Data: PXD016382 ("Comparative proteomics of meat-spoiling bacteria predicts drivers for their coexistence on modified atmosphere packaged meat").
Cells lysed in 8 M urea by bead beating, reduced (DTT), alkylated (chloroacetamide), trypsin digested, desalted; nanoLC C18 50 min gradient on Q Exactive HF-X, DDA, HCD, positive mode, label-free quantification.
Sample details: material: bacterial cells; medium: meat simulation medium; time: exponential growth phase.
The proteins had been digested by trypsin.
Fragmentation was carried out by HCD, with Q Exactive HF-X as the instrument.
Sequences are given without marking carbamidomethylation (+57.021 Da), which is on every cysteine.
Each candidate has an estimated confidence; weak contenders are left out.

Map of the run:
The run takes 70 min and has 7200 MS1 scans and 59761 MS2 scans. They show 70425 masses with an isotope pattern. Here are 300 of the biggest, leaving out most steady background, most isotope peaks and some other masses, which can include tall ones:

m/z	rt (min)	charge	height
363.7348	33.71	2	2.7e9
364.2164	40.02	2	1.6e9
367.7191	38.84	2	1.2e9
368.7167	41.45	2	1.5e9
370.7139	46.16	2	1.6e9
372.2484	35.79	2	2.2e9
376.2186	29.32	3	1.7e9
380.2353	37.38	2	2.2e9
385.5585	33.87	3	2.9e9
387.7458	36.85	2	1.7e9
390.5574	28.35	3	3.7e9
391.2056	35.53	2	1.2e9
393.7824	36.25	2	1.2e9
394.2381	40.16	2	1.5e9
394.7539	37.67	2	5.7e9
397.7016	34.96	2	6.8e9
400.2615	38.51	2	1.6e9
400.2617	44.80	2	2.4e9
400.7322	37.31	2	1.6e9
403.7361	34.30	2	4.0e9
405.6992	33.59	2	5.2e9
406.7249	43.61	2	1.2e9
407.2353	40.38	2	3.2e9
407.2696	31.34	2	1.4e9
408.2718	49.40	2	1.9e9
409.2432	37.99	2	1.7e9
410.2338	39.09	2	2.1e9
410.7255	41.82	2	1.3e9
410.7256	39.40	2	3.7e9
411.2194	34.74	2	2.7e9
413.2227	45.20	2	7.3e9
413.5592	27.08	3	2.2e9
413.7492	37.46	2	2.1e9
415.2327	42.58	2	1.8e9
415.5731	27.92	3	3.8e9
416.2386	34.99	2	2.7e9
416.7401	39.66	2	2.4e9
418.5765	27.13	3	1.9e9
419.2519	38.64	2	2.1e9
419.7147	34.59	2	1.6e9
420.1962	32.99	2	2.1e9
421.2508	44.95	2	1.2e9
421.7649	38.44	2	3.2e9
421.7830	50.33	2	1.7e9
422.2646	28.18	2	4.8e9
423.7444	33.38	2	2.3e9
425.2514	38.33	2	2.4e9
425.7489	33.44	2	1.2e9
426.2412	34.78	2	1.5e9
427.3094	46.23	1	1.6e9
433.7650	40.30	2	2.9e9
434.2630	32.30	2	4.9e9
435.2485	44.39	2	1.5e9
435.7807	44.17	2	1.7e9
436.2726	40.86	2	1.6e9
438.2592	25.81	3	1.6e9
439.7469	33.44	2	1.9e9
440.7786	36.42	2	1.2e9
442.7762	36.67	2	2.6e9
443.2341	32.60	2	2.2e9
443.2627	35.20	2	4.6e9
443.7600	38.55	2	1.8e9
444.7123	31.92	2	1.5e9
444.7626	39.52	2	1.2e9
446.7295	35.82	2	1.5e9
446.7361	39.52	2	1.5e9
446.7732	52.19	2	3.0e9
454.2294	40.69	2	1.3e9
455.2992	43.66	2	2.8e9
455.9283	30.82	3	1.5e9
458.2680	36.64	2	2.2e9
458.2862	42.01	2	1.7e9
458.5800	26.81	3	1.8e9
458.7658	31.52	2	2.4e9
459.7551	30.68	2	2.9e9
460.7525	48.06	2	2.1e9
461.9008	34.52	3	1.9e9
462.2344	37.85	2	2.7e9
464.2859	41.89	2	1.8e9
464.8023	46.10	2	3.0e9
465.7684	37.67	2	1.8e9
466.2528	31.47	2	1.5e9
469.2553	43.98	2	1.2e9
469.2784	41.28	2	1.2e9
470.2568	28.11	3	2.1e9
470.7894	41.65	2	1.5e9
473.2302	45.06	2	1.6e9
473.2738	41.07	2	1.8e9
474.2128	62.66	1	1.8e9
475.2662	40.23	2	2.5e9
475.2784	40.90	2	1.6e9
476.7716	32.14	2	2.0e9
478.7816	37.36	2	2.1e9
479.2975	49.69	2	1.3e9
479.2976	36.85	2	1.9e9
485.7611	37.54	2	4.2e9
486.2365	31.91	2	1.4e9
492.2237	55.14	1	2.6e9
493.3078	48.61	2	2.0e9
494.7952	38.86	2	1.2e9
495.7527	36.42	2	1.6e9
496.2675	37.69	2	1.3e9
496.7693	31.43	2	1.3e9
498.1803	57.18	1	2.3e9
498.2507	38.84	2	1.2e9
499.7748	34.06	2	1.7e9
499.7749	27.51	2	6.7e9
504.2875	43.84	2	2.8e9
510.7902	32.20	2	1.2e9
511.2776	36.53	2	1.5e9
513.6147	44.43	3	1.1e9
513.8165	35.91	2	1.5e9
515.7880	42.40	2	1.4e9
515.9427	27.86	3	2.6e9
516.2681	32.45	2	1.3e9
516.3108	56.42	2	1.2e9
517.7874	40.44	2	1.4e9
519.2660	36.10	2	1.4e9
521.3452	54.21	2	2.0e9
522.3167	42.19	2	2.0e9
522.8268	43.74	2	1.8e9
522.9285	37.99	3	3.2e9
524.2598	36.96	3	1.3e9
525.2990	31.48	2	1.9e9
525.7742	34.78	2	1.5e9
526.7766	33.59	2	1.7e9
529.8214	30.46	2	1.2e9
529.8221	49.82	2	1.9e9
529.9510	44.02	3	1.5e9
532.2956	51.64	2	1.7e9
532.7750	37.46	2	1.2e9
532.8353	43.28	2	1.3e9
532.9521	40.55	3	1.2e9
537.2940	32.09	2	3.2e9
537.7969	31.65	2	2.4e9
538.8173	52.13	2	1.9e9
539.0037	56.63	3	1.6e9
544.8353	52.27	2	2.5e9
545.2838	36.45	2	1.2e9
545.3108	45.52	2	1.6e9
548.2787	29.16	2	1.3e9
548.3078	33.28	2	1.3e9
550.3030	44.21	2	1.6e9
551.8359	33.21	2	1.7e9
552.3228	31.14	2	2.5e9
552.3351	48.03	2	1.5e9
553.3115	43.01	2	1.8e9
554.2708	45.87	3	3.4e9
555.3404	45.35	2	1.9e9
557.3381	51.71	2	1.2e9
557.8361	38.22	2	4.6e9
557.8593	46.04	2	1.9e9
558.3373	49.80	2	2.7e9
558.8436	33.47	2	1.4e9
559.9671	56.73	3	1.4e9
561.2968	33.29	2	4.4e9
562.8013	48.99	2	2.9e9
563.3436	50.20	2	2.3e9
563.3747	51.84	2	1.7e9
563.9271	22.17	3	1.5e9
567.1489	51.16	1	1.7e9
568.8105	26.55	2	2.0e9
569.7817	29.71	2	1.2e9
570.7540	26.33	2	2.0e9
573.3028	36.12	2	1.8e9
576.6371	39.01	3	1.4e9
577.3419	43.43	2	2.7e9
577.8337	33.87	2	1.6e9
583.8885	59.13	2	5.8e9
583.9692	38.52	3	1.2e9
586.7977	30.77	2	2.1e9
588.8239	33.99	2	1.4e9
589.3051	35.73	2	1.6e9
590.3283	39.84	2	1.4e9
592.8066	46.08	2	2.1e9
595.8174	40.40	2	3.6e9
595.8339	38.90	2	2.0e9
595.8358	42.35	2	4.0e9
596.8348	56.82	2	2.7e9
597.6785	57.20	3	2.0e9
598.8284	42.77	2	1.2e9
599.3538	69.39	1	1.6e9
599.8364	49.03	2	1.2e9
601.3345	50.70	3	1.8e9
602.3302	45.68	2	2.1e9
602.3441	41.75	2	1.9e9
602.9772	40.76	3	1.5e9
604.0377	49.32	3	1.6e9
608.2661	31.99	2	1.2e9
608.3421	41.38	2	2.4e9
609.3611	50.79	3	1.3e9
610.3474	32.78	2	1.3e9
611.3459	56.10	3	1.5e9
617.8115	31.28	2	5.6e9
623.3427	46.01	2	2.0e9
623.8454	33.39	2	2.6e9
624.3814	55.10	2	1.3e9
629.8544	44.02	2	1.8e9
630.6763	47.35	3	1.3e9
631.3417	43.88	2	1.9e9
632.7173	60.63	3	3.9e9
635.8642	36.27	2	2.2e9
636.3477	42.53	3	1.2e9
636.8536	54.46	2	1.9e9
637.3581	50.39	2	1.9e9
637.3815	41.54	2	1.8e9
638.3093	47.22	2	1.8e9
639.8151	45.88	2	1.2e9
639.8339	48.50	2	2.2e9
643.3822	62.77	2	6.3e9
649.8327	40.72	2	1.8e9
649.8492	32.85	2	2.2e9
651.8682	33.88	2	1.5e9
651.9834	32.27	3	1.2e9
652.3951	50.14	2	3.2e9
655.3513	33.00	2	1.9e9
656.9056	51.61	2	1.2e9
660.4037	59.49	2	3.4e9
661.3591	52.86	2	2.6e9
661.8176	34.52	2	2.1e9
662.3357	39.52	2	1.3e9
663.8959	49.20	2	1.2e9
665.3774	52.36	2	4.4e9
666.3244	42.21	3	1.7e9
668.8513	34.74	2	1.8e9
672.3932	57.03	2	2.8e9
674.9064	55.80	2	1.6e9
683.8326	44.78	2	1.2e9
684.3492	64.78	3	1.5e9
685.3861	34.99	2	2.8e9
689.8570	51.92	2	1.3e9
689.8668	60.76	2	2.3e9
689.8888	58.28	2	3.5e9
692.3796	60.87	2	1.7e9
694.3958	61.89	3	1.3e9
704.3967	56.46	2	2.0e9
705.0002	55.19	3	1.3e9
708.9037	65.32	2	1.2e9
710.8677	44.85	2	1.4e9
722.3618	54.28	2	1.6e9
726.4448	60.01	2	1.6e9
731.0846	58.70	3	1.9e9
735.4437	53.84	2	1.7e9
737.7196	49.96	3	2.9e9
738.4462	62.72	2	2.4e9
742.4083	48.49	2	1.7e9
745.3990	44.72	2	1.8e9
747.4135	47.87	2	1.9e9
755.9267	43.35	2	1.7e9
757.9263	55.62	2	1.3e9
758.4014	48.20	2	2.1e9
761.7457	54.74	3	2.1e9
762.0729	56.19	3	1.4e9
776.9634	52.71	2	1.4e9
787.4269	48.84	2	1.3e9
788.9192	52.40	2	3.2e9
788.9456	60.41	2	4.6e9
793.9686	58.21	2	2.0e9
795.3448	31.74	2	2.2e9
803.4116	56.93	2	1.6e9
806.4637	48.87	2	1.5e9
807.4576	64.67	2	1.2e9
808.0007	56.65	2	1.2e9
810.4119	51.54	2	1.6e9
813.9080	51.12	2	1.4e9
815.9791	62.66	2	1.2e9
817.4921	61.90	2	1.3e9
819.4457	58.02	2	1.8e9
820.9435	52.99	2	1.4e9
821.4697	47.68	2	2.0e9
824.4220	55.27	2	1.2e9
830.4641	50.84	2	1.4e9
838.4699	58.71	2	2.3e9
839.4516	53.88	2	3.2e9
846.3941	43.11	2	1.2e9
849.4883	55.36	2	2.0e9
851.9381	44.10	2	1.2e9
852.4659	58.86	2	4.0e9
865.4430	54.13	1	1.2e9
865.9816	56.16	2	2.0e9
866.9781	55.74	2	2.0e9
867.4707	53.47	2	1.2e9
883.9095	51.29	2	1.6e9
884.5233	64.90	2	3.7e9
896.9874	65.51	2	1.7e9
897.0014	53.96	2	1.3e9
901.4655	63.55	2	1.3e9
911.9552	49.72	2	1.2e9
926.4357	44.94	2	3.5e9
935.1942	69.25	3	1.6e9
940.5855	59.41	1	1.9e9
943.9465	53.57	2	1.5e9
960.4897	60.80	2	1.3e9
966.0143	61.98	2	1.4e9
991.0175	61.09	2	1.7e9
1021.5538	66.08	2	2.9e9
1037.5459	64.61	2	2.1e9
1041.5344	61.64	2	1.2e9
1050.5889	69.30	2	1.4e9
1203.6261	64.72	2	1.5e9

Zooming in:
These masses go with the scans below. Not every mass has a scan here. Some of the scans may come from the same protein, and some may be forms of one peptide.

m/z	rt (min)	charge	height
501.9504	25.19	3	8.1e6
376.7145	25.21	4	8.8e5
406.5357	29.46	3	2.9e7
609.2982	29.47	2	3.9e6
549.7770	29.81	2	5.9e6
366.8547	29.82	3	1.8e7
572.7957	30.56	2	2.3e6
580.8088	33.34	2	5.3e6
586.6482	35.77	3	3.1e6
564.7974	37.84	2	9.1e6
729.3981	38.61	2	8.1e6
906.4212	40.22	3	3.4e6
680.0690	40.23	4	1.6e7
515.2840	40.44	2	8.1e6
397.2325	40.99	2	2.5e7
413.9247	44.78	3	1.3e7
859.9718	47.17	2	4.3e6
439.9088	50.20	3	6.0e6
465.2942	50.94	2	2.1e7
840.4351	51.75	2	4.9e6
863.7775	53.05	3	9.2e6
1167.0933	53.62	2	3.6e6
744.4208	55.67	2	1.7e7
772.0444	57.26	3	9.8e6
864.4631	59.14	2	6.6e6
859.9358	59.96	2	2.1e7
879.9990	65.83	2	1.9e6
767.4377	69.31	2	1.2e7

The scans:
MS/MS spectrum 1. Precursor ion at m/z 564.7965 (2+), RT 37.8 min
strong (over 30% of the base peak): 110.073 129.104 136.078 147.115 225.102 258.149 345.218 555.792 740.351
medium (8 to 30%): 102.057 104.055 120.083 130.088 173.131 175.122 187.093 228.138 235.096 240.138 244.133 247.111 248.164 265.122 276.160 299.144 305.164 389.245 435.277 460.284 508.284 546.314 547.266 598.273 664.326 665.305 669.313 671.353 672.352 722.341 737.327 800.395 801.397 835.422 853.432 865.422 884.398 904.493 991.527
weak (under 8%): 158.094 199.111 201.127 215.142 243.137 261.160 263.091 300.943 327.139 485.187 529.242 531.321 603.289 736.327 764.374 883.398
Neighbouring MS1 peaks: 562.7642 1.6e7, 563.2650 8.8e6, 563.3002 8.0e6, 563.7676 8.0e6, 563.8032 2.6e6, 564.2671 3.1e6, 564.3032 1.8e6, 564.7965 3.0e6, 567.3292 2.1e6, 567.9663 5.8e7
What each peak is: 147.115 (y1), 276.160 (y2), 389.245 (y3), 460.284 (y4), 531.321 (y5), 904.493 (y8), 991.527 (y9), 225.102 (b2), 485.187 (b4), 598.273 (b5), 669.313 (b6), 740.351 (b7), 853.432 (b8), 129.104 (y1-18), 130.088 (y1-17), 258.149 (y2-18), 722.341 (b7-18), 835.422 (b8-18), 555.792 (precursor-18^2+), 215.142 (internal IE-28), 243.137 (internal IE), 102.057 (E immonium), 104.055 (M immonium), 110.073 (H immonium)
What it could be: {"HSEMLAAIEK": "almost certain"}
Protein: DNA ligase (ligA, A0A1D2LXL3)

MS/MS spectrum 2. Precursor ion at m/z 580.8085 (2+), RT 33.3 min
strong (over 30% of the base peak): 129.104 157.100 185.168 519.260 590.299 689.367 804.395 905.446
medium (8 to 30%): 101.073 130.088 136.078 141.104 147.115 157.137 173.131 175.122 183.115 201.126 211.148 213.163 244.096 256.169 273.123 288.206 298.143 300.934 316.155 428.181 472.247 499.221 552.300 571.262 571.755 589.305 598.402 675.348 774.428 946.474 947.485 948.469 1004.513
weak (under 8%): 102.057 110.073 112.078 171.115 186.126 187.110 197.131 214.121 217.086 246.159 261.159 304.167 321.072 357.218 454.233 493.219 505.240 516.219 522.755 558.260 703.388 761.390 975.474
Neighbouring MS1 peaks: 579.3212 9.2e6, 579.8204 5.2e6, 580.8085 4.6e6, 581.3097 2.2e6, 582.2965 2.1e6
What each peak is: 175.122 (y1), 304.167 (y2), 519.260 (y4), 590.299 (y5), 689.367 (y6), 804.395 (y7), 905.446 (y8), 1004.513 (y9), 552.300 (y10^2+), 157.100 (b2), 256.169 (b3), 357.218 (b4), 472.247 (b5), 454.233 (b5-18), 129.104 (a2), 171.115 (internal VA), 173.131 (internal VT-28), 183.115 (internal VT-18), 201.126 (internal VT), 217.086 (internal TD), 298.143 (internal VTD-18), 316.155 (internal VTD), 101.073 (Q immonium), 102.057 (E immonium)
What it could be: {"GVVTDVASQER": "almost certain"}
Protein: Uncharacterized protein (BTBSAS_10002, A0A2X0Q685)

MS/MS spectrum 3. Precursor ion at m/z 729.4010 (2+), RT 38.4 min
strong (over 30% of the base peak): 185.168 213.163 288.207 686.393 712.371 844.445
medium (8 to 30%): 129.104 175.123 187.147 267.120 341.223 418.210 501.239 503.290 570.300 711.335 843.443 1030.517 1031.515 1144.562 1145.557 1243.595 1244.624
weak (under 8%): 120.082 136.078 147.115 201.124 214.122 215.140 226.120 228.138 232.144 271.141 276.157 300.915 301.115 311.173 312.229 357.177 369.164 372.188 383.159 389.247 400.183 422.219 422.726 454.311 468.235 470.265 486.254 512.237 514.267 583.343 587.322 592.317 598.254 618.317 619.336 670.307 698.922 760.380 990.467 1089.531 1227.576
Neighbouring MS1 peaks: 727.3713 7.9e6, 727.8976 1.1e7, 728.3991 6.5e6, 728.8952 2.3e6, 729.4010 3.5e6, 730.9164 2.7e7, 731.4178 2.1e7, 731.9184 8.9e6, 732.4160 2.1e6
What each peak is: -
What it could be: no confident match

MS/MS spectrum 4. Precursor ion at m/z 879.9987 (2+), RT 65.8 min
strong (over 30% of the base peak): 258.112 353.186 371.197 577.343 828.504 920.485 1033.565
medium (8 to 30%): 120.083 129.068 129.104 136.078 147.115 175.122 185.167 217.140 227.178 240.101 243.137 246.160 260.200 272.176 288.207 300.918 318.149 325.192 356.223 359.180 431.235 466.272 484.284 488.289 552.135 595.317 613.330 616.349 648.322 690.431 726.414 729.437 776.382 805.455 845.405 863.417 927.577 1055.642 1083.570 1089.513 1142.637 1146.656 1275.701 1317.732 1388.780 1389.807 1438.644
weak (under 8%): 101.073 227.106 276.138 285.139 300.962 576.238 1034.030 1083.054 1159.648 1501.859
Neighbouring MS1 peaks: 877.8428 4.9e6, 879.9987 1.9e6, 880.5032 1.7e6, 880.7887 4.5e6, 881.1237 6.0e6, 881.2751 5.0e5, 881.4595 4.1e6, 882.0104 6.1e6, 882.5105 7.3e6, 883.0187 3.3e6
What each peak is: 147.115 (y1), 260.200 (y2), 577.343 (y5), 690.431 (y6), 805.455 (y7), 920.485 (y8), 1033.565 (y9), 1146.656 (y10), 1275.701 (y11), 1388.780 (y12), 1501.859 (y13), 258.112 (b2), 371.197 (b3), 484.284 (b4), 613.330 (b5), 726.414 (b6), 129.104 (y1-18), 240.101 (b2-18), 353.186 (b3-18), 466.272 (b4-18), 595.317 (b5-18), 227.178 (internal IL), 243.137 (internal LE), 318.149 (internal PGY), 356.223 (internal ILE), 431.235 (internal IPGY), 101.073 (Q immonium), 136.078 (Y immonium)
What it could be: {"EQILELIDDIPGYIK": "highly likely"}
Protein: AI-2E family transporter (yubA, A0A1D2L8B7)

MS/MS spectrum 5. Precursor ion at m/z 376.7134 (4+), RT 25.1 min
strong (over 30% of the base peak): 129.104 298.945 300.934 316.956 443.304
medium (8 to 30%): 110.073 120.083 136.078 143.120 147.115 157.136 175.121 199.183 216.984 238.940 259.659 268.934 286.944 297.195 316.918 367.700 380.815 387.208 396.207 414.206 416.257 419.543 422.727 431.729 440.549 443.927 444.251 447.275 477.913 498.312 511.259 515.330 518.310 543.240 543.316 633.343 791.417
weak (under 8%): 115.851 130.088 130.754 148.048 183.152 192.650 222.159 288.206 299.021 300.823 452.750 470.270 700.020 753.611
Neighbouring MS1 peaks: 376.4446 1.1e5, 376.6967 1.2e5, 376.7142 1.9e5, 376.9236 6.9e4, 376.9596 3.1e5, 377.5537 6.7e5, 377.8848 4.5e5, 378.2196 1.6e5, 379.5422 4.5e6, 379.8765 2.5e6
What each peak is: 175.121 (y1), 130.754 (y3^3+), 447.275 (y4), 518.310 (y5), 259.659 (y5^2+), 633.343 (y6), 367.700 (y7^2+), 791.417 (y8), 396.207 (y8^2+), 431.729 (y9^2+), 444.251 (b4), 543.316 (b5), 387.208 (y8-18^2+), 422.727 (y9-18^2+), 416.257 (a4)
What it could be: {"KTDVVVAGTDAGSKR": "almost certain"}
Protein: DNA ligase (ligA, A0A1D2LXL3)

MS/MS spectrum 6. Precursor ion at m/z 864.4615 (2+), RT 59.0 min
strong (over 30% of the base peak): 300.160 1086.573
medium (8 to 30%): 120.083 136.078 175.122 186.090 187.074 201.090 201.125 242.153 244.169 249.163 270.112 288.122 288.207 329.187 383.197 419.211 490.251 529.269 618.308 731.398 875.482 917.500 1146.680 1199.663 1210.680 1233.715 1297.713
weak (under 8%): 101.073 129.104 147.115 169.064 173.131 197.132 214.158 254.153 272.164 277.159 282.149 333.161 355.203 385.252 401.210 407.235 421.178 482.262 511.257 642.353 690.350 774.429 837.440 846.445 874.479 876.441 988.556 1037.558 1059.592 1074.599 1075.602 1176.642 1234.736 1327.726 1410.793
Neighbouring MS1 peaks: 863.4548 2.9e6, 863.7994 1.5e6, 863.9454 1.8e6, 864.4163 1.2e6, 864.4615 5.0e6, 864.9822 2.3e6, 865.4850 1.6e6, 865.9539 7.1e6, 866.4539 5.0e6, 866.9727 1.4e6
What each peak is: 175.122 (y1), 288.207 (y2), 690.350 (y6), 876.441 (y7), 1086.573 (y9), 1199.663 (y10), 1327.726 (y11), 201.090 (b2), 288.122 (b3), 401.210 (b4), 529.269 (b5), 642.353 (b6), 270.112 (b3-18), 383.197 (b4-18), 511.257 (b5-18), 300.160 (internal ADL), 329.187 (internal SLQ), 101.073 (Q immonium)
What it could be: {"AESLQIPIWSEADLR": "almost certain"}
Protein: DNA ligase (ligA, A0A1D2LXL3)

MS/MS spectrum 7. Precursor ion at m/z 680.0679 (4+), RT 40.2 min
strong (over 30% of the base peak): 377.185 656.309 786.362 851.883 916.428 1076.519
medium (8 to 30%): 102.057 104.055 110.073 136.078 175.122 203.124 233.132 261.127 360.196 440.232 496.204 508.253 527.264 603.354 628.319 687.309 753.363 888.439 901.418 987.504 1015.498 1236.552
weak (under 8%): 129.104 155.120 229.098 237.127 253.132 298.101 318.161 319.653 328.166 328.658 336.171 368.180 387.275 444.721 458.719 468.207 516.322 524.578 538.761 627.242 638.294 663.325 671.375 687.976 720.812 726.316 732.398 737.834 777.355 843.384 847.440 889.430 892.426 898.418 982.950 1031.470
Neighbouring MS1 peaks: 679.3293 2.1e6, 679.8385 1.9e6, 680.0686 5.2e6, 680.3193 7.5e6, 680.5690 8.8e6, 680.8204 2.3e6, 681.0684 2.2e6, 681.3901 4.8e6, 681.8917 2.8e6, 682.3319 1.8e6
What each peak is: 175.122 (y1), 387.275 (y3), 516.322 (y4), 603.354 (y5), 732.398 (y6), 892.426 (y7), 1076.519 (y9), 538.761 (y9^2+), 1236.552 (y10), 687.309 (y11^2+), 737.834 (y12^2+), 786.362 (y13^2+), 524.578 (y13^3+), 851.883 (y14^2+), 901.418 (y15^2+), 982.950 (y16^2+), 1031.470 (y17^2+), 440.232 (b4), 527.264 (b5), 656.309 (b6), 328.658 (b6^2+), 753.363 (b7), 377.185 (b7^2+), 916.428 (b8), 458.719 (b8^2+), 1015.498 (b9), 508.253 (b9^2+), 777.355 (y13-18^2+), 638.294 (b6-18), 319.653 (b6-18^2+), 368.180 (b7-18^2+), 898.418 (b8-18), 888.439 (a8), 987.504 (a9), 233.132 (internal PY-28), 261.127 (internal PY), 298.101 (internal HC), 318.161 (internal PTH-18), 336.171 (internal PTH), 360.196 (internal PYV), 496.204 (internal PTHC), 102.057 (E immonium), 104.055 (M immonium), 110.073 (H immonium), 136.078 (Y immonium)
What it could be: {"RPADSEPYVMPTHCPSCESELVR": "almost certain"}
Protein: DNA ligase (ligA, A0A1D2LXL3)

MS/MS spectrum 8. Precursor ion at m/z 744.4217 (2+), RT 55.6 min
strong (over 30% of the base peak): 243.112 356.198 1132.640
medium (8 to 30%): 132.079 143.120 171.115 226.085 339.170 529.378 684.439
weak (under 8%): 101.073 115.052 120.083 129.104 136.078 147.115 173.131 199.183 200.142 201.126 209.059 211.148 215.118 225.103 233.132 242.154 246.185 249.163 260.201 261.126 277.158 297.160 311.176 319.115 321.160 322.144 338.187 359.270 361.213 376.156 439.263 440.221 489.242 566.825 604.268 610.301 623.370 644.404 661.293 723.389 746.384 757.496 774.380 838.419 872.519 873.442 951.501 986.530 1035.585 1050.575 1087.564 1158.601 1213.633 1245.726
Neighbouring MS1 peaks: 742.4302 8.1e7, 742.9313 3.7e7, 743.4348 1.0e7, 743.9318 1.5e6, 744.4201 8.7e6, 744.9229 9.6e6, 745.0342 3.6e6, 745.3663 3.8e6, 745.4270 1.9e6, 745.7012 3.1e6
What each peak is: 147.115 (y1), 260.201 (y2), 359.270 (y3), 529.378 (y5), 644.404 (y6), 757.496 (y7), 872.519 (y8), 1035.585 (y9), 1132.640 (y10), 566.825 (y10^2+), 1245.726 (y11), 623.370 (y11^2+), 243.112 (b2), 356.198 (b3), 129.104 (y1-18), 225.103 (b2-18), 226.085 (b2-17), 338.187 (b3-18), 339.170 (b3-17), 215.118 (a2), 143.120 (internal GI-28), 171.115 (internal GI), 211.148 (internal LP), 233.132 (internal PY-28), 242.154 (internal QL), 261.126 (internal PY), 376.156 (internal PYD), 489.242 (internal LPYD), 604.268 (internal PYDID), 661.293 (internal PYDIDG), 101.073 (Q immonium), 136.078 (Y immonium)
What it could be: {"NQLPYDIDGIVIK": "almost certain"}
Protein: DNA ligase (ligA, A0A1D2LXL3)

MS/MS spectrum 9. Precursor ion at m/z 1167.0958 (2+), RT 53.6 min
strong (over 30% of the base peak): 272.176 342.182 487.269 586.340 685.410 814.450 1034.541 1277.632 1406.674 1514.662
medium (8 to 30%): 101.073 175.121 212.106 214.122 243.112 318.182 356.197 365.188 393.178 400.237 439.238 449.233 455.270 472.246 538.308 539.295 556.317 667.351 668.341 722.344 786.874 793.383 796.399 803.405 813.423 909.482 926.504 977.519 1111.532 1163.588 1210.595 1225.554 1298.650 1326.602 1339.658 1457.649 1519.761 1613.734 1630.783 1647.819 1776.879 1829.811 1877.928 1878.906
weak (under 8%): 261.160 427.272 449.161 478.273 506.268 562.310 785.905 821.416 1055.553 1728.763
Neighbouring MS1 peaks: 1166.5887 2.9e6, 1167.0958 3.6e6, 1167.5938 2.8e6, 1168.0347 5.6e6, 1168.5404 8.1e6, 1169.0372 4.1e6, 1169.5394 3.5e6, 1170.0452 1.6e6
What each peak is: 175.121 (y1), 272.176 (y2), 400.237 (y3), 487.269 (y4), 586.340 (y5), 685.410 (y6), 814.450 (y7), 977.519 (y8), 1034.541 (y9), 1163.588 (y10), 1277.632 (y11), 1406.674 (y12), 1519.761 (y13), 1647.819 (y14), 1776.879 (y15), 1877.928 (y16), 214.122 (b2), 342.182 (b3), 455.270 (b4), 556.317 (b5), 813.423 (b7), 926.504 (b8), 1055.553 (b9), 1298.650 (b11), 1630.783 (y14-17), 538.308 (b5-18), 539.295 (b5-17), 667.351 (b6-18), 668.341 (b6-17), 796.399 (b7-17), 909.482 (b8-17), 427.272 (a4), 243.112 (internal NQ), 356.197 (internal NQL), 472.246 (internal QLTE), 101.073 (Q immonium)
What it could be: {"VNQLTEQLENEGYEVVSQPR with an M+1 precursor": "almost certain"}
Protein: Glyoxalase (yyaH, A0A1D2LC77)

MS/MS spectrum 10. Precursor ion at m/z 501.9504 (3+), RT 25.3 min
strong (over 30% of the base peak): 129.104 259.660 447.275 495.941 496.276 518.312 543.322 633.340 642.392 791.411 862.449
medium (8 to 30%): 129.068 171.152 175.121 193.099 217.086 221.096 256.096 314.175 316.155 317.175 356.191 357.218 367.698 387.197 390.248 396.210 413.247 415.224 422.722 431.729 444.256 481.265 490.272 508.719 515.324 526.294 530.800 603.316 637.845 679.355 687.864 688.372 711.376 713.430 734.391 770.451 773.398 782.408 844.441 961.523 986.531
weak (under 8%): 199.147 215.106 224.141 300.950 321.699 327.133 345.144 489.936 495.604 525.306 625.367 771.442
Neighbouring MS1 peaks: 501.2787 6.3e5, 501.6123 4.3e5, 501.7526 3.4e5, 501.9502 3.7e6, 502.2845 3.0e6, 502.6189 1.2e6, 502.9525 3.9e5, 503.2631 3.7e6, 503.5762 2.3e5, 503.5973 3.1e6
The same neutral mass as scan 5, in a different charge state and at about the same time. The peaks in common include that scan's y4, y5, y5^2+, y6, y7^2+, y8, y8^2+ and y9^2+.
What each peak is: 175.121 (y1), 390.248 (y3), 447.275 (y4), 224.141 (y4^2+), 518.312 (y5), 259.660 (y5^2+), 633.340 (y6), 317.175 (y6^2+), 734.391 (y7), 367.698 (y7^2+), 791.411 (y8), 396.210 (y8^2+), 862.449 (y9), 431.729 (y9^2+), 961.523 (y10), 481.265 (y10^2+), 530.800 (y11^2+), 637.845 (y13^2+), 688.372 (y14^2+), 444.256 (b4), 543.322 (b5), 642.392 (b6), 321.699 (b6^2+), 713.430 (b7), 357.218 (b7^2+), 770.451 (b8), 986.531 (b10), 773.398 (y8-18), 844.441 (y9-18), 422.722 (y9-18^2+), 525.306 (b5-18), 526.294 (b5-17), 625.367 (b6-17), 515.324 (a5), 495.941 (precursor-18^3+), 496.276 (precursor-17^3+), 129.068 (internal AG), 171.152 (internal VV-28), 199.147 (internal VV), 215.106 (internal DV), 217.086 (internal TD), 314.175 (internal DVV), 316.155 (internal TDV), 345.144 (internal AGTD), 413.247 (internal DVVV), 415.224 (internal TDVV)
What it could be: {"KTDVVVAGTDAGSKR": "almost certain"}
Protein: DNA ligase (ligA, A0A1D2LXL3)

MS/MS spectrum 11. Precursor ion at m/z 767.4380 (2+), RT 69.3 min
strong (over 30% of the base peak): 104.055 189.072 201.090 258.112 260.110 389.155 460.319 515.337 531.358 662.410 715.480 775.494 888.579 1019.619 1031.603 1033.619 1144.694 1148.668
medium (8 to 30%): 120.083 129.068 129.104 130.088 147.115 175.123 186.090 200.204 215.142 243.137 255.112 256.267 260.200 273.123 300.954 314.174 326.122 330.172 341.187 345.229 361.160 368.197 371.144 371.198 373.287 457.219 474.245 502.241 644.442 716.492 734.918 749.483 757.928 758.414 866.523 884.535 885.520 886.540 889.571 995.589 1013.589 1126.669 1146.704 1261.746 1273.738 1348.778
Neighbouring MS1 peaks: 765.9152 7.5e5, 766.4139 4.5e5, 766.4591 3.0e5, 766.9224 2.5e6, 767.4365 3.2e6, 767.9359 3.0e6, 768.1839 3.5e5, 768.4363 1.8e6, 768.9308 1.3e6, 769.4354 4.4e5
What each peak is: 175.123 (y1), 345.229 (y3), 515.337 (y5), 662.410 (y6), 775.494 (y7), 888.579 (y8), 1019.619 (y9), 1148.668 (y10), 1261.746 (y11), 1348.778 (y12), 186.090 (b2), 273.123 (b3), 255.112 (b3-18), 368.197 (b4-18), 330.172 (internal SLE), 104.055 (M immonium), 120.083 (F immonium)
What it could be: {"ANSLEMLLFGLGIR": "almost certain"}
Protein: DNA ligase (ligA, A0A1D2LXL3)

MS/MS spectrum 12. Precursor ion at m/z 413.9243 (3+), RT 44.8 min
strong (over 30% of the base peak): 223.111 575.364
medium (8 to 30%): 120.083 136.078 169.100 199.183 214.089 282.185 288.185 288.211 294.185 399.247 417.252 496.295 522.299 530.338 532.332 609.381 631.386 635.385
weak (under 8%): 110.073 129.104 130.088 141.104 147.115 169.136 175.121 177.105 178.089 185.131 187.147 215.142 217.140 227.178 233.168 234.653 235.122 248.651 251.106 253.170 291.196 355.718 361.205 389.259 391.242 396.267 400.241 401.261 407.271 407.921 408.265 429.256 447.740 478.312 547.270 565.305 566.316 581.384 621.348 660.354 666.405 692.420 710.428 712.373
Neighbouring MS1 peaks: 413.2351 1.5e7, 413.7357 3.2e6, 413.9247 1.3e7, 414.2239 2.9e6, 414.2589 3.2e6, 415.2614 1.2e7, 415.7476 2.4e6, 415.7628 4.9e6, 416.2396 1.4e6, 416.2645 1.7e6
What each peak is: 175.121 (y1), 288.211 (y2), 417.252 (y3), 530.338 (y4), 631.386 (y5), 496.295 (b4), 248.651 (b4^2+), 609.381 (b5), 710.428 (b6), 355.718 (b6^2+), 253.170 (b2-17), 692.420 (b6-18), 581.384 (a5), 407.921 (precursor-18^3+)
What it could be: {"LREPLTIEIR": "almost certain"}
Protein: DNA ligase (ligA, A0A1D2LXL3)

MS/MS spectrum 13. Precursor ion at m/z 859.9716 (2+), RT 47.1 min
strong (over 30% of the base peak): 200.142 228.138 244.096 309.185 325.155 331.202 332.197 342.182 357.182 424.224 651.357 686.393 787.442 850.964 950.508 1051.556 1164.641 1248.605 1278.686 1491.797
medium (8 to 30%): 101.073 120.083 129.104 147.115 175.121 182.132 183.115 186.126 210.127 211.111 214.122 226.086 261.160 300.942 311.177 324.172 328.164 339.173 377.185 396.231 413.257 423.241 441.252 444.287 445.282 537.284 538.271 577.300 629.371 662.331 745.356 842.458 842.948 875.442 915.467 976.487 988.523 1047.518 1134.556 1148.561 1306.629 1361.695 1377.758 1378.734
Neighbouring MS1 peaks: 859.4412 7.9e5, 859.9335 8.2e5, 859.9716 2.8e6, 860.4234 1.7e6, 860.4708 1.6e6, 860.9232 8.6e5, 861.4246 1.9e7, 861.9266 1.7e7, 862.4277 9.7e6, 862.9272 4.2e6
What each peak is: 147.115 (y1), 261.160 (y2), 332.197 (y3), 445.282 (y4), 629.371 (y6), 686.393 (y7), 787.442 (y8), 950.508 (y9), 1051.556 (y10), 1164.641 (y11), 1278.686 (y12), 1377.758 (y13), 1491.797 (y14), 228.138 (b2), 342.182 (b3), 441.252 (b4), 129.104 (y1-18), 210.127 (b2-18), 211.111 (b2-17), 324.172 (b3-18), 325.155 (b3-17), 423.241 (b4-18), 424.224 (b4-17), 537.284 (b5-18), 538.271 (b5-17), 651.357 (b6-17), 915.467 (b8-17), 101.073 (a1), 200.142 (a2), 413.257 (a4), 850.964 (precursor-18^2+), 186.126 (internal VN-28), 214.122 (internal VN), 328.164 (internal NVN)
What it could be: {"QVNVNLTYTGPSLANK": "almost certain"}
Protein: DNA ligase (ligA, A0A1D2LXL3)

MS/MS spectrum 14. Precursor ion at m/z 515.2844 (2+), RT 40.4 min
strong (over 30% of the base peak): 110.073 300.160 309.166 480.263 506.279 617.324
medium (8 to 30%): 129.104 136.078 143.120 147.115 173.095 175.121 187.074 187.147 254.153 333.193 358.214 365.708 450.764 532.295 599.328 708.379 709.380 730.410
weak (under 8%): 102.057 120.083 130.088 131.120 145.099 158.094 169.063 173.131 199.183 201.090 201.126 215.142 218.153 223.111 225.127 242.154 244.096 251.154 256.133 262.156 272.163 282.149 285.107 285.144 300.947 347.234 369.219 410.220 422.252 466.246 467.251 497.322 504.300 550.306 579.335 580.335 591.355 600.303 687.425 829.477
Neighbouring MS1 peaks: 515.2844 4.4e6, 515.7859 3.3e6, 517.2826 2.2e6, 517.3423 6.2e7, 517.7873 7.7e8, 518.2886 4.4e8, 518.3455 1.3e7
What each peak is: 175.121 (y1), 262.156 (y2), 333.193 (y3), 480.263 (y4), 617.324 (y5), 309.166 (y5^2+), 730.410 (y6), 365.708 (y6^2+), 422.252 (y7^2+), 450.764 (y8^2+), 187.074 (b2), 300.160 (b3), 550.306 (b5), 158.094 (y1-17), 600.303 (y5-17), 169.063 (b2-18), 282.149 (b3-18), 532.295 (b5-18), 102.057 (a1), 272.163 (a3), 506.279 (precursor-18^2+), 251.154 (internal IH), 110.073 (H immonium), 120.083 (F immonium)
What it could be: {"EGLIHFASR": "almost certain"}
Protein: DNA ligase (ligA, A0A1D2LXL3)

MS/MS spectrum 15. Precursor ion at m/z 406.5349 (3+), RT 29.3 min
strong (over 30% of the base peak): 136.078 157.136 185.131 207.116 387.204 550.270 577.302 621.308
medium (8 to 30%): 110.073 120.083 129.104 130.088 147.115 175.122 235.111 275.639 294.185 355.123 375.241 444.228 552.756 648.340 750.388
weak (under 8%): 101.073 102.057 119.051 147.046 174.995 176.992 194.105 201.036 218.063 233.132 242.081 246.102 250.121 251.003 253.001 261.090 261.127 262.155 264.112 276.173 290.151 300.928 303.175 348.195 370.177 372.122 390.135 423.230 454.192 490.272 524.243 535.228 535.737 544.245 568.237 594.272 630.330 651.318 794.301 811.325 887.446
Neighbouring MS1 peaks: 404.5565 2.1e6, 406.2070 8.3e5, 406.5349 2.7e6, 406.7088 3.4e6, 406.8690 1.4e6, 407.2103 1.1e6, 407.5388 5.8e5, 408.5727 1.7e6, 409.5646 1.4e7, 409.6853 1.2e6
What each peak is: 147.115 (y1), 294.185 (y2), 423.230 (y3), 651.318 (y5), 750.388 (y6), 887.446 (y7), 444.228 (y7^2+), 524.243 (y8^2+), 552.756 (y9^2+), 129.104 (y1-18), 130.088 (y1-17), 276.173 (y2-18), 544.245 (y9-17^2+), 454.192 (b8-17^2+), 102.057 (E immonium), 110.073 (H immonium), 120.083 (F immonium)
What it could be: {"IGCHVNNEFK": "almost certain"}
Protein: DNA ligase (ligA, A0A1D2LXL3)

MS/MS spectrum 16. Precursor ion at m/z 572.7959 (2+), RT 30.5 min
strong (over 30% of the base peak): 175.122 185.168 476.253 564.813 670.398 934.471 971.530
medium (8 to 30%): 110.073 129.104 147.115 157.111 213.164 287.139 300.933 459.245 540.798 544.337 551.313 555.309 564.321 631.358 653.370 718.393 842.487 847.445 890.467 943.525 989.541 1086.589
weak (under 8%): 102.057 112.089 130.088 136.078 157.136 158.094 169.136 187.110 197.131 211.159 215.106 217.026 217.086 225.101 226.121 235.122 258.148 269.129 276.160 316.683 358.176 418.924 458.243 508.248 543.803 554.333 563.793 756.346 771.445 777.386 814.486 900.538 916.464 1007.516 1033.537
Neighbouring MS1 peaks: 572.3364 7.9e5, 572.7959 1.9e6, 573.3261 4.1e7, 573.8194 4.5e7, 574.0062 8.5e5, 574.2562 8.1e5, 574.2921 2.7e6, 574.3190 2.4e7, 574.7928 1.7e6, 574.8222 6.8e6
Relative to scan 1, this peptide measures about 16.00 Da heavier. Shared peaks include that scan's b2, y1 and y2. Moved by the same mass: that scan's b7 to 756.346, y9 to 1007.516.
What each peak is: 147.115 (y1), 276.160 (y2), 1007.516 (y9), 225.101 (b2), 756.346 (b7), 129.104 (y1-18), 130.088 (y1-17), 258.148 (y2-18), 943.525 (y9-64), 934.471 (b9-64), 540.798 (precursor-64^2+), 563.793 (precursor-18^2+), 102.057 (E immonium), 110.073 (H immonium)
What it could be: {"HSEM(ox)LAAIEK": "highly likely"}
Protein: DNA ligase (ligA, A0A1D2LXL3)

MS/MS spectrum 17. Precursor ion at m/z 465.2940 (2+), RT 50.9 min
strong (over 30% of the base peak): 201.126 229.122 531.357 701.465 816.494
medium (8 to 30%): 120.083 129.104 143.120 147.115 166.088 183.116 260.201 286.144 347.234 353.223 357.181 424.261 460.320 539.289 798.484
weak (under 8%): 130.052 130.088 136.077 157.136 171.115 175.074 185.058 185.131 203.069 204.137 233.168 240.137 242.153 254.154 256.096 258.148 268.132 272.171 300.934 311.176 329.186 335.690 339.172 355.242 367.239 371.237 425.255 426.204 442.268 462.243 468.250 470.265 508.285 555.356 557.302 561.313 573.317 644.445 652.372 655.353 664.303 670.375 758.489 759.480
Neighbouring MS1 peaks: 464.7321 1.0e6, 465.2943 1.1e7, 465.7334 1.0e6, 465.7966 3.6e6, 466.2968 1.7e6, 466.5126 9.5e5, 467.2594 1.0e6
What each peak is: 147.115 (y1), 260.201 (y2), 347.234 (y3), 460.320 (y4), 531.357 (y5), 644.445 (y6), 701.465 (y7), 816.494 (y8), 229.122 (b2), 286.144 (b3), 470.265 (b5), 129.104 (y1-18), 130.088 (y1-17), 798.484 (y8-18), 268.132 (b3-18), 652.372 (b7-18), 201.126 (a2), 258.148 (a3), 143.120 (internal GL-28), 157.136 (internal LA-28), 171.115 (internal GL), 185.131 (internal LA), 242.153 (internal GLA), 355.242 (internal GLAL), 357.181 (internal DGLA)
What it could be: {"IDGLALSLK": "almost certain"}
Protein: DNA ligase (ligA, A0A1D2LXL3)

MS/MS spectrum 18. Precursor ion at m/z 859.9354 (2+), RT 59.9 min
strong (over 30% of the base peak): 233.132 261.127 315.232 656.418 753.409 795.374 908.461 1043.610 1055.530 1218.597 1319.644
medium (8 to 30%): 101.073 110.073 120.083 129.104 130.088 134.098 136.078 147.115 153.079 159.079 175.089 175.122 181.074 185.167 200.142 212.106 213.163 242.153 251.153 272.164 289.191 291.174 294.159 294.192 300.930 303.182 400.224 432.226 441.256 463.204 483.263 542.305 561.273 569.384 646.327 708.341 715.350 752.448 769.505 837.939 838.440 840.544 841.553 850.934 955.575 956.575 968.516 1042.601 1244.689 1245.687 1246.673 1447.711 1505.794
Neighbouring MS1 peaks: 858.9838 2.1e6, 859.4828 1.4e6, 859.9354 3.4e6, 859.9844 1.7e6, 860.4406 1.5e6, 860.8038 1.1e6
What each peak is: 175.122 (y1), 303.182 (y3), 432.226 (y4), 561.273 (y5), 708.341 (y6), 795.374 (y7), 908.461 (y8), 1055.530 (y9), 1218.597 (y10), 1319.644 (y11), 1447.711 (y12), 159.079 (b2), 272.164 (b3), 400.224 (b4), 715.350 (y12-18^2+), 483.263 (b5-18), 646.327 (b6-18), 850.934 (precursor-18^2+), 242.153 (internal LQ), 101.073 (Q immonium), 120.083 (F immonium), 136.078 (Y immonium)
What it could be: {"TGLQTYFLSFEEGAR": "almost certain"}
Protein: Glyoxalase (yyaH, A0A1D2LC77)

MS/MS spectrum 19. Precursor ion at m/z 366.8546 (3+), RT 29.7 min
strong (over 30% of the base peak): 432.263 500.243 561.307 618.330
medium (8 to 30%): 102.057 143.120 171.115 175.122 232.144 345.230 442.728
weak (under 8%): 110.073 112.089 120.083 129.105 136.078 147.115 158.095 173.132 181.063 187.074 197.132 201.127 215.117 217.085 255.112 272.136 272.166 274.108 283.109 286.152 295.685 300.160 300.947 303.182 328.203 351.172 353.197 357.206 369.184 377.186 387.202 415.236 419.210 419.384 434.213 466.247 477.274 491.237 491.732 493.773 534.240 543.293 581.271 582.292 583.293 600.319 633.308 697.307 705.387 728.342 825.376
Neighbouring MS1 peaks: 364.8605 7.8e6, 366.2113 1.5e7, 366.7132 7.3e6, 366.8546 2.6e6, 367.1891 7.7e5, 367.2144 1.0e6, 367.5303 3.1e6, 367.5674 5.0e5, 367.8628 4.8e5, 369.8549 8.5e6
What each peak is: 175.122 (y1), 303.182 (y2), 466.247 (y3), 581.271 (y4), 728.342 (y5), 442.728 (y6^2+), 500.243 (y7^2+), 633.308 (b5), 158.095 (y1-17), 286.152 (y2-17), 434.213 (y6-17^2+), 491.237 (y7-18^2+), 491.732 (y7-17^2+), 353.197 (b3-18), 419.210 (internal DRF), 534.240 (internal DRFD), 112.089 (R-17 immonium), 120.083 (F immonium), 136.078 (Y immonium)
What it could be: {"VDRFDYQR": "almost certain"}
Protein: DNA ligase (ligA, A0A1D2LXL3)
Looks chimeric with: LGESIGR (2+, m/z 366.21): 171.115 (b2), 232.144 (y2), 300.160 (b3), 345.230 (y3), 432.263 (y4), 561.307 (y5), 618.330 (y6)

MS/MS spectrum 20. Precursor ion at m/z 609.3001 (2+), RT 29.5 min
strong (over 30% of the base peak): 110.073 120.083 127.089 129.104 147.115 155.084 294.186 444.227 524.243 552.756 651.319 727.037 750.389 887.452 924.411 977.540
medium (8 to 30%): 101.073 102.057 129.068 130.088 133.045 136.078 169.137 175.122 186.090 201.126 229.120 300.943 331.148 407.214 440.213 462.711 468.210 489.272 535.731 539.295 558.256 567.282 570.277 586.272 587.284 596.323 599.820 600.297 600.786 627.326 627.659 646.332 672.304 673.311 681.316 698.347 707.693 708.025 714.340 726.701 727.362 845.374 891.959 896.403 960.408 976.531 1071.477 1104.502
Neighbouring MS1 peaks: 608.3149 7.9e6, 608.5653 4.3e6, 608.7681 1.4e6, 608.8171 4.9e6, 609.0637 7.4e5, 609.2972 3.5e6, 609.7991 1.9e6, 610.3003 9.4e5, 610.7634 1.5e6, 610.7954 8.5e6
The same neutral mass as scan 15, at another charge and at about the same time. The peaks in common include that scan's y1, y2, y5, y6, y7, y7^2+, y8^2+ and y9^2+.
What each peak is: 147.115 (y1), 294.186 (y2), 651.319 (y5), 750.389 (y6), 887.452 (y7), 444.227 (y7^2+), 524.243 (y8^2+), 1104.502 (y9), 552.756 (y9^2+), 331.148 (b3), 468.210 (b4), 567.282 (b5), 681.316 (b6), 924.411 (b8), 462.711 (b8^2+), 1071.477 (b9), 129.104 (y1-18), 130.088 (y1-17), 440.213 (a4), 600.297 (precursor-18^2+), 600.786 (precursor-17^2+), 102.057 (E immonium), 110.073 (H immonium), 120.083 (F immonium), 133.045 (C(cam) immonium)
What it could be: {"IGCHVNNEFK": "almost certain"}
Protein: DNA ligase (ligA, A0A1D2LXL3)
Looks chimeric with: AGQDM(ox)QYTMR (2+, m/z 608.77): 129.068 (b2), 175.122 (y1), 407.214 (y3), 570.277 (y4), 845.374 (y6), 960.408 (y7)

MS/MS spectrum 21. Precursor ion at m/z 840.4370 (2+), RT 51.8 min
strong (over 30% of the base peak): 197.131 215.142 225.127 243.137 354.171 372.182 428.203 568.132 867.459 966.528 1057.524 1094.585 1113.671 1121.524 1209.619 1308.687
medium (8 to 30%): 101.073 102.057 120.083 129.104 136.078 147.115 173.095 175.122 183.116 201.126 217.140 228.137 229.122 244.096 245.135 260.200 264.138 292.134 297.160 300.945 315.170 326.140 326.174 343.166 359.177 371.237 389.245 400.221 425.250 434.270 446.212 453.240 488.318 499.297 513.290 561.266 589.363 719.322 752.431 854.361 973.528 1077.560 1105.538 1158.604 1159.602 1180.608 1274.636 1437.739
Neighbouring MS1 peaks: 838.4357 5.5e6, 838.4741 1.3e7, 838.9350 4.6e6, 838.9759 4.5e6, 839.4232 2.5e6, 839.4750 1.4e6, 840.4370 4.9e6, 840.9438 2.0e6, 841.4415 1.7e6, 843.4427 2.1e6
What each peak is: 147.115 (y1), 260.200 (y2), 389.245 (y3), 488.318 (y4), 589.363 (y5), 752.431 (y6), 867.459 (y7), 966.528 (y8), 1094.585 (y9), 1209.619 (y10), 1308.687 (y11), 1437.739 (y12), 243.137 (b2), 372.182 (b3), 129.104 (y1-18), 371.237 (y3-18), 1077.560 (y9-17), 225.127 (b2-18), 354.171 (b3-18), 453.240 (b4-18), 102.057 (a1), 215.142 (a2), 183.116 (internal TV-18), 201.126 (internal TV), 228.137 (internal QV), 229.122 (internal EV), 244.096 (internal DQ), 343.166 (internal VDQ), 101.073 (Q immonium), 136.078 (Y immonium)
What it could be: {"ELEVDQVDYTVELK": "almost certain"}
Protein: DNA ligase (ligA, A0A1D2LXL3)

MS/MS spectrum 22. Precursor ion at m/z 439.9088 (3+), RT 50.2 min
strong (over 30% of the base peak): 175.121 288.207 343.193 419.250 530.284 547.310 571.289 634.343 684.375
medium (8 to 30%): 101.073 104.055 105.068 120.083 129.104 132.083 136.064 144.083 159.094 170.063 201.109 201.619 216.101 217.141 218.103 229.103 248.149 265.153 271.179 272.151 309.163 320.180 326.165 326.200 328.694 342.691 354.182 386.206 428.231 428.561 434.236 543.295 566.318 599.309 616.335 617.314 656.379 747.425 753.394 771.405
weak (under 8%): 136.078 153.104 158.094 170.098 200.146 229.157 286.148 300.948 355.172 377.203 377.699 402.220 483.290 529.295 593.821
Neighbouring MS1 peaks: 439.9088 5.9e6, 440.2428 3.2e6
What each peak is: 175.121 (y1), 288.207 (y2), 419.250 (y3), 547.310 (y4), 634.343 (y5), 747.425 (y6), 566.318 (y9^2+), 343.193 (b2), 571.289 (b4), 286.148 (b4^2+), 684.375 (b5), 342.691 (b5^2+), 771.405 (b6), 386.206 (b6^2+), 158.094 (y1-17), 271.179 (y2-17), 402.220 (y3-17), 530.284 (y4-17), 616.335 (y5-18), 617.314 (y5-17), 309.163 (y5-17^2+), 326.165 (b2-17), 753.394 (b6-18), 377.203 (b6-18^2+), 543.295 (a4), 656.379 (a5), 434.236 (precursor-17^3+), 201.109 (internal PM-28), 216.101 (internal SQ), 229.103 (internal PM), 101.073 (Q immonium), 104.055 (M immonium), 159.094 (W immonium)
What it could be: {"WRPMLSQMLR": "almost certain"}
Protein: AI-2E family transporter (yubA, A0A1D2L8B7)

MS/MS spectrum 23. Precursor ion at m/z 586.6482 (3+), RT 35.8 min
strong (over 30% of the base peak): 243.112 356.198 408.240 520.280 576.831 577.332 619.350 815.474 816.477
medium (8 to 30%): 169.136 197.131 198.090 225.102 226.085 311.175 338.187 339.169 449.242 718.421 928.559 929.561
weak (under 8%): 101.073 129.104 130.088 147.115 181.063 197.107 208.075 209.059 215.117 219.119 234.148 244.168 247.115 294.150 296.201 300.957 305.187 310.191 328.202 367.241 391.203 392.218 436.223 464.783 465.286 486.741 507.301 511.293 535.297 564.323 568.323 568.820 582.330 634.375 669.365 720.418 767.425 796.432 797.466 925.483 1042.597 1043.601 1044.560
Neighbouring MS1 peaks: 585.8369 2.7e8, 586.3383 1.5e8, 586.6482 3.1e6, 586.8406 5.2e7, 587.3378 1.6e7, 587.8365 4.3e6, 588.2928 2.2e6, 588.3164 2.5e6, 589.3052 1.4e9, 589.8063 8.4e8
What each peak is: -
What it could be: no confident match

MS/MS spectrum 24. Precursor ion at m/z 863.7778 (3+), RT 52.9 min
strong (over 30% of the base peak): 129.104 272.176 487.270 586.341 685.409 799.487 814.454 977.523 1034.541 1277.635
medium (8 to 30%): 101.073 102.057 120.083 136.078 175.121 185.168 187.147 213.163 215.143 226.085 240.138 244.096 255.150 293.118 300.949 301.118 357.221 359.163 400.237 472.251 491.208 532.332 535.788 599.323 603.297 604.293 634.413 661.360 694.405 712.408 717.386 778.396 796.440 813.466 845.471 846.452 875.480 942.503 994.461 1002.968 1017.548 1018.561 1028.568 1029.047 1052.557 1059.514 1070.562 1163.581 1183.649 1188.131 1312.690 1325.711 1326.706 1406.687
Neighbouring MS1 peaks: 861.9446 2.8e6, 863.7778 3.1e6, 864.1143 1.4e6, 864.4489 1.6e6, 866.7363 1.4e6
What each peak is: 175.121 (y1), 272.176 (y2), 400.237 (y3), 487.270 (y4), 586.341 (y5), 685.409 (y6), 814.454 (y7), 977.523 (y8), 1034.541 (y9), 1163.581 (y10), 1277.635 (y11), 1406.687 (y12), 357.221 (b3), 599.323 (b5), 712.408 (b6), 813.466 (b7), 942.503 (b8), 1070.562 (b9), 535.788 (b9^2+), 1183.649 (b10), 1312.690 (b11), 778.396 (b13^2+), 255.150 (y2-17), 796.440 (y7-18), 240.138 (b2-18), 694.405 (b6-18), 1052.557 (b9-18), 102.057 (a1), 187.147 (internal LT-28), 215.143 (internal LT), 226.085 (internal EN-18), 244.096 (internal EN), 293.118 (internal YE), 301.118 (internal NEG), 359.163 (internal TEQ), 472.251 (internal QLTE), 101.073 (Q immonium), 136.078 (Y immonium)
What it could be: {"EKVNQLTEQLENEGYEVVSQPR": "almost certain"}
Protein: Glyoxalase (yyaH, A0A1D2LC77)

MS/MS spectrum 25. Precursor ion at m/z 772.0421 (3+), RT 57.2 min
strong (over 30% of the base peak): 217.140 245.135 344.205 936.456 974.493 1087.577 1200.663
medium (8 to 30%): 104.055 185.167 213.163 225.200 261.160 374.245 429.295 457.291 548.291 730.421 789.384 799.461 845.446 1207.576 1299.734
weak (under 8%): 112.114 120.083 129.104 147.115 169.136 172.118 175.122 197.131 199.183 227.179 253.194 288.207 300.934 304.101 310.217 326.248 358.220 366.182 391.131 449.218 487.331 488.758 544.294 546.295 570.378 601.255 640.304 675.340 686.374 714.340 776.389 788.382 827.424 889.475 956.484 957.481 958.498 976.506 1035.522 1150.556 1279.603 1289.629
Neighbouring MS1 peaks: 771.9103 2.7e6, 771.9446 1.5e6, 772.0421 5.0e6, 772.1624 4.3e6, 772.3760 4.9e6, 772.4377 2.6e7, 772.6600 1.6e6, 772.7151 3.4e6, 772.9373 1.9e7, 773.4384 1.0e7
What each peak is: 175.122 (y1), 288.207 (y2), 546.295 (y4), 675.340 (y5), 789.384 (y6), 936.456 (y7), 1035.522 (y8), 1150.556 (y9), 1207.576 (y10), 197.131 (b2), 449.218 (b4), 548.291 (b5), 776.389 (b7), 889.475 (b8), 976.506 (b9), 488.758 (b9^2+), 1279.603 (b12), 640.304 (b12^2+), 958.498 (b9-18), 169.136 (a2), 304.101 (internal MGD), 391.131 (internal SMGD), 104.055 (M immonium), 120.083 (F immonium)
What it could be: {"VPHDVPMLSMGDVFNEEEIR": "almost certain"}
Protein: DNA ligase (ligA, A0A1D2LXL3)
Looks chimeric with: MLVIIEDNELLNK (2+, m/z 772.44): 147.115 (y1), 245.135 (b2), 261.160 (y2), 344.205 (b3), 374.245 (y3), 457.291 (b4), 487.331 (y4), 570.378 (b5), 730.421 (y6), 845.446 (y7), 974.493 (y8), 1087.577 (y9), 1200.663 (y10), 1299.734 (y11)

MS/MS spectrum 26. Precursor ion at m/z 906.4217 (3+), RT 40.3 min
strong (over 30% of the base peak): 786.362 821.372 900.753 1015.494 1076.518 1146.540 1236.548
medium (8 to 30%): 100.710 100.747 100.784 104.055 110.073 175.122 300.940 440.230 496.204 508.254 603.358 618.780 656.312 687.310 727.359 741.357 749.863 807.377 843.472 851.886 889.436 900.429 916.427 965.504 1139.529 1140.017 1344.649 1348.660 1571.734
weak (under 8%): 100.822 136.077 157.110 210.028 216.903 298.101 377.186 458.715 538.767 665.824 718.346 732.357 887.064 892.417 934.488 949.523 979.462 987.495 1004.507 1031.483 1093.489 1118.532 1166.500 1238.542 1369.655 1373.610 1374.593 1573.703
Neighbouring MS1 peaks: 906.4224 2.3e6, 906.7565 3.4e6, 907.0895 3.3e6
Same neutral mass as scan 7, at another charge and at about the same time. The peaks in common include scan 7's y5, y9, y9^2+, y10, y11^2+, y13^2+, y14^2+ and y17^2+.
What each peak is: 175.122 (y1), 603.358 (y5), 979.462 (y8), 1076.518 (y9), 538.767 (y9^2+), 1236.548 (y10), 618.780 (y10^2+), 1373.610 (y11), 687.310 (y11^2+), 1571.734 (y13), 786.362 (y13^2+), 851.886 (y14^2+), 1031.483 (y17^2+), 1139.529 (y19^2+), 440.230 (b4), 656.312 (b6), 377.186 (b7^2+), 916.427 (b8), 458.715 (b8^2+), 1015.494 (b9), 508.254 (b9^2+), 1146.540 (b10), 1344.649 (b12), 741.357 (b13^2+), 821.372 (b14^2+), 157.110 (y1-18), 732.357 (b13-18^2+), 900.753 (precursor-17^3+), 298.101 (internal HC), 496.204 (internal PTHC), 104.055 (M immonium), 110.073 (H immonium), 136.077 (Y immonium)
What it could be: {"RPADSEPYVMPTHCPSCESELVR": "almost certain"}
Protein: DNA ligase (ligA, A0A1D2LXL3)

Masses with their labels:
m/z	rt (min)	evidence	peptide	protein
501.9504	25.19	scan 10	KTDVVVAGTDAGSKR	ligA
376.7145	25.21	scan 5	KTDVVVAGTDAGSKR	ligA
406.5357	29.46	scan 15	IGCHVNNEFK	ligA
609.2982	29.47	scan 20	IGCHVNNEFK	ligA
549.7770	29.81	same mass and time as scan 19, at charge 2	VDRFDYQR	ligA
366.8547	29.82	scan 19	VDRFDYQR	ligA
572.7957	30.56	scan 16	HSEM(ox)LAAIEK	ligA
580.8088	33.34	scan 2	GVVTDVASQER	Uncharacterized protein (A0A2X0Q685)
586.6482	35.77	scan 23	not assigned	-
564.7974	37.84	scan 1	HSEMLAAIEK	ligA
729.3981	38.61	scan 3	not assigned	-
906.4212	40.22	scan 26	RPADSEPYVMPTHCPSCESELVR	ligA
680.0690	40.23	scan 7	RPADSEPYVMPTHCPSCESELVR	ligA
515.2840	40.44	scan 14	EGLIHFASR	ligA
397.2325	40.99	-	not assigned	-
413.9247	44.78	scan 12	LREPLTIEIR	ligA
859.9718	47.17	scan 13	QVNVNLTYTGPSLANK	ligA
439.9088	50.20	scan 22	WRPMLSQMLR	yubA
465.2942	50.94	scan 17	IDGLALSLK	ligA
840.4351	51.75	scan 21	ELEVDQVDYTVELK	ligA
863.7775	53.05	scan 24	EKVNQLTEQLENEGYEVVSQPR	yyaH
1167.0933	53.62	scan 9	VNQLTEQLENEGYEVVSQPR with an M+1 precursor	yyaH
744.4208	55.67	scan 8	NQLPYDIDGIVIK	ligA
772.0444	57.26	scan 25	VPHDVPMLSMGDVFNEEEIR	ligA
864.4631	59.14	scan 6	AESLQIPIWSEADLR	ligA
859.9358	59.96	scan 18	TGLQTYFLSFEEGAR	yyaH
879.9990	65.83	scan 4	EQILELIDDIPGYIK	yubA
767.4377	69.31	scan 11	ANSLEMLLFGLGIR	ligA

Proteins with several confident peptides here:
- Scans 1, 5, 6, 7, 8, 10, 11, 12, 13, 14, 15, 16, 17, 19, 20, 21, 25 and 26: 14 peptides of DNA ligase (ligA, A0A1D2LXL3). These scans cover residues 70-89, 98-120, 155-164, 231-250, 270-290, 387-409, 429-437, 496-509, 569-584, 628-642 and 645-659 of its 670 residues.
- Scans 4 and 22: 2 peptides of AI-2E family transporter (yubA, A0A1D2L8B7). These scans cover residues 108-122 and 214-223 of its 380 residues.
- Scans 9, 18 and 24: 3 peptides of Glyoxalase (yyaH, A0A1D2LC77). These scans cover residues 37-51 and 83-104 of its 127 residues.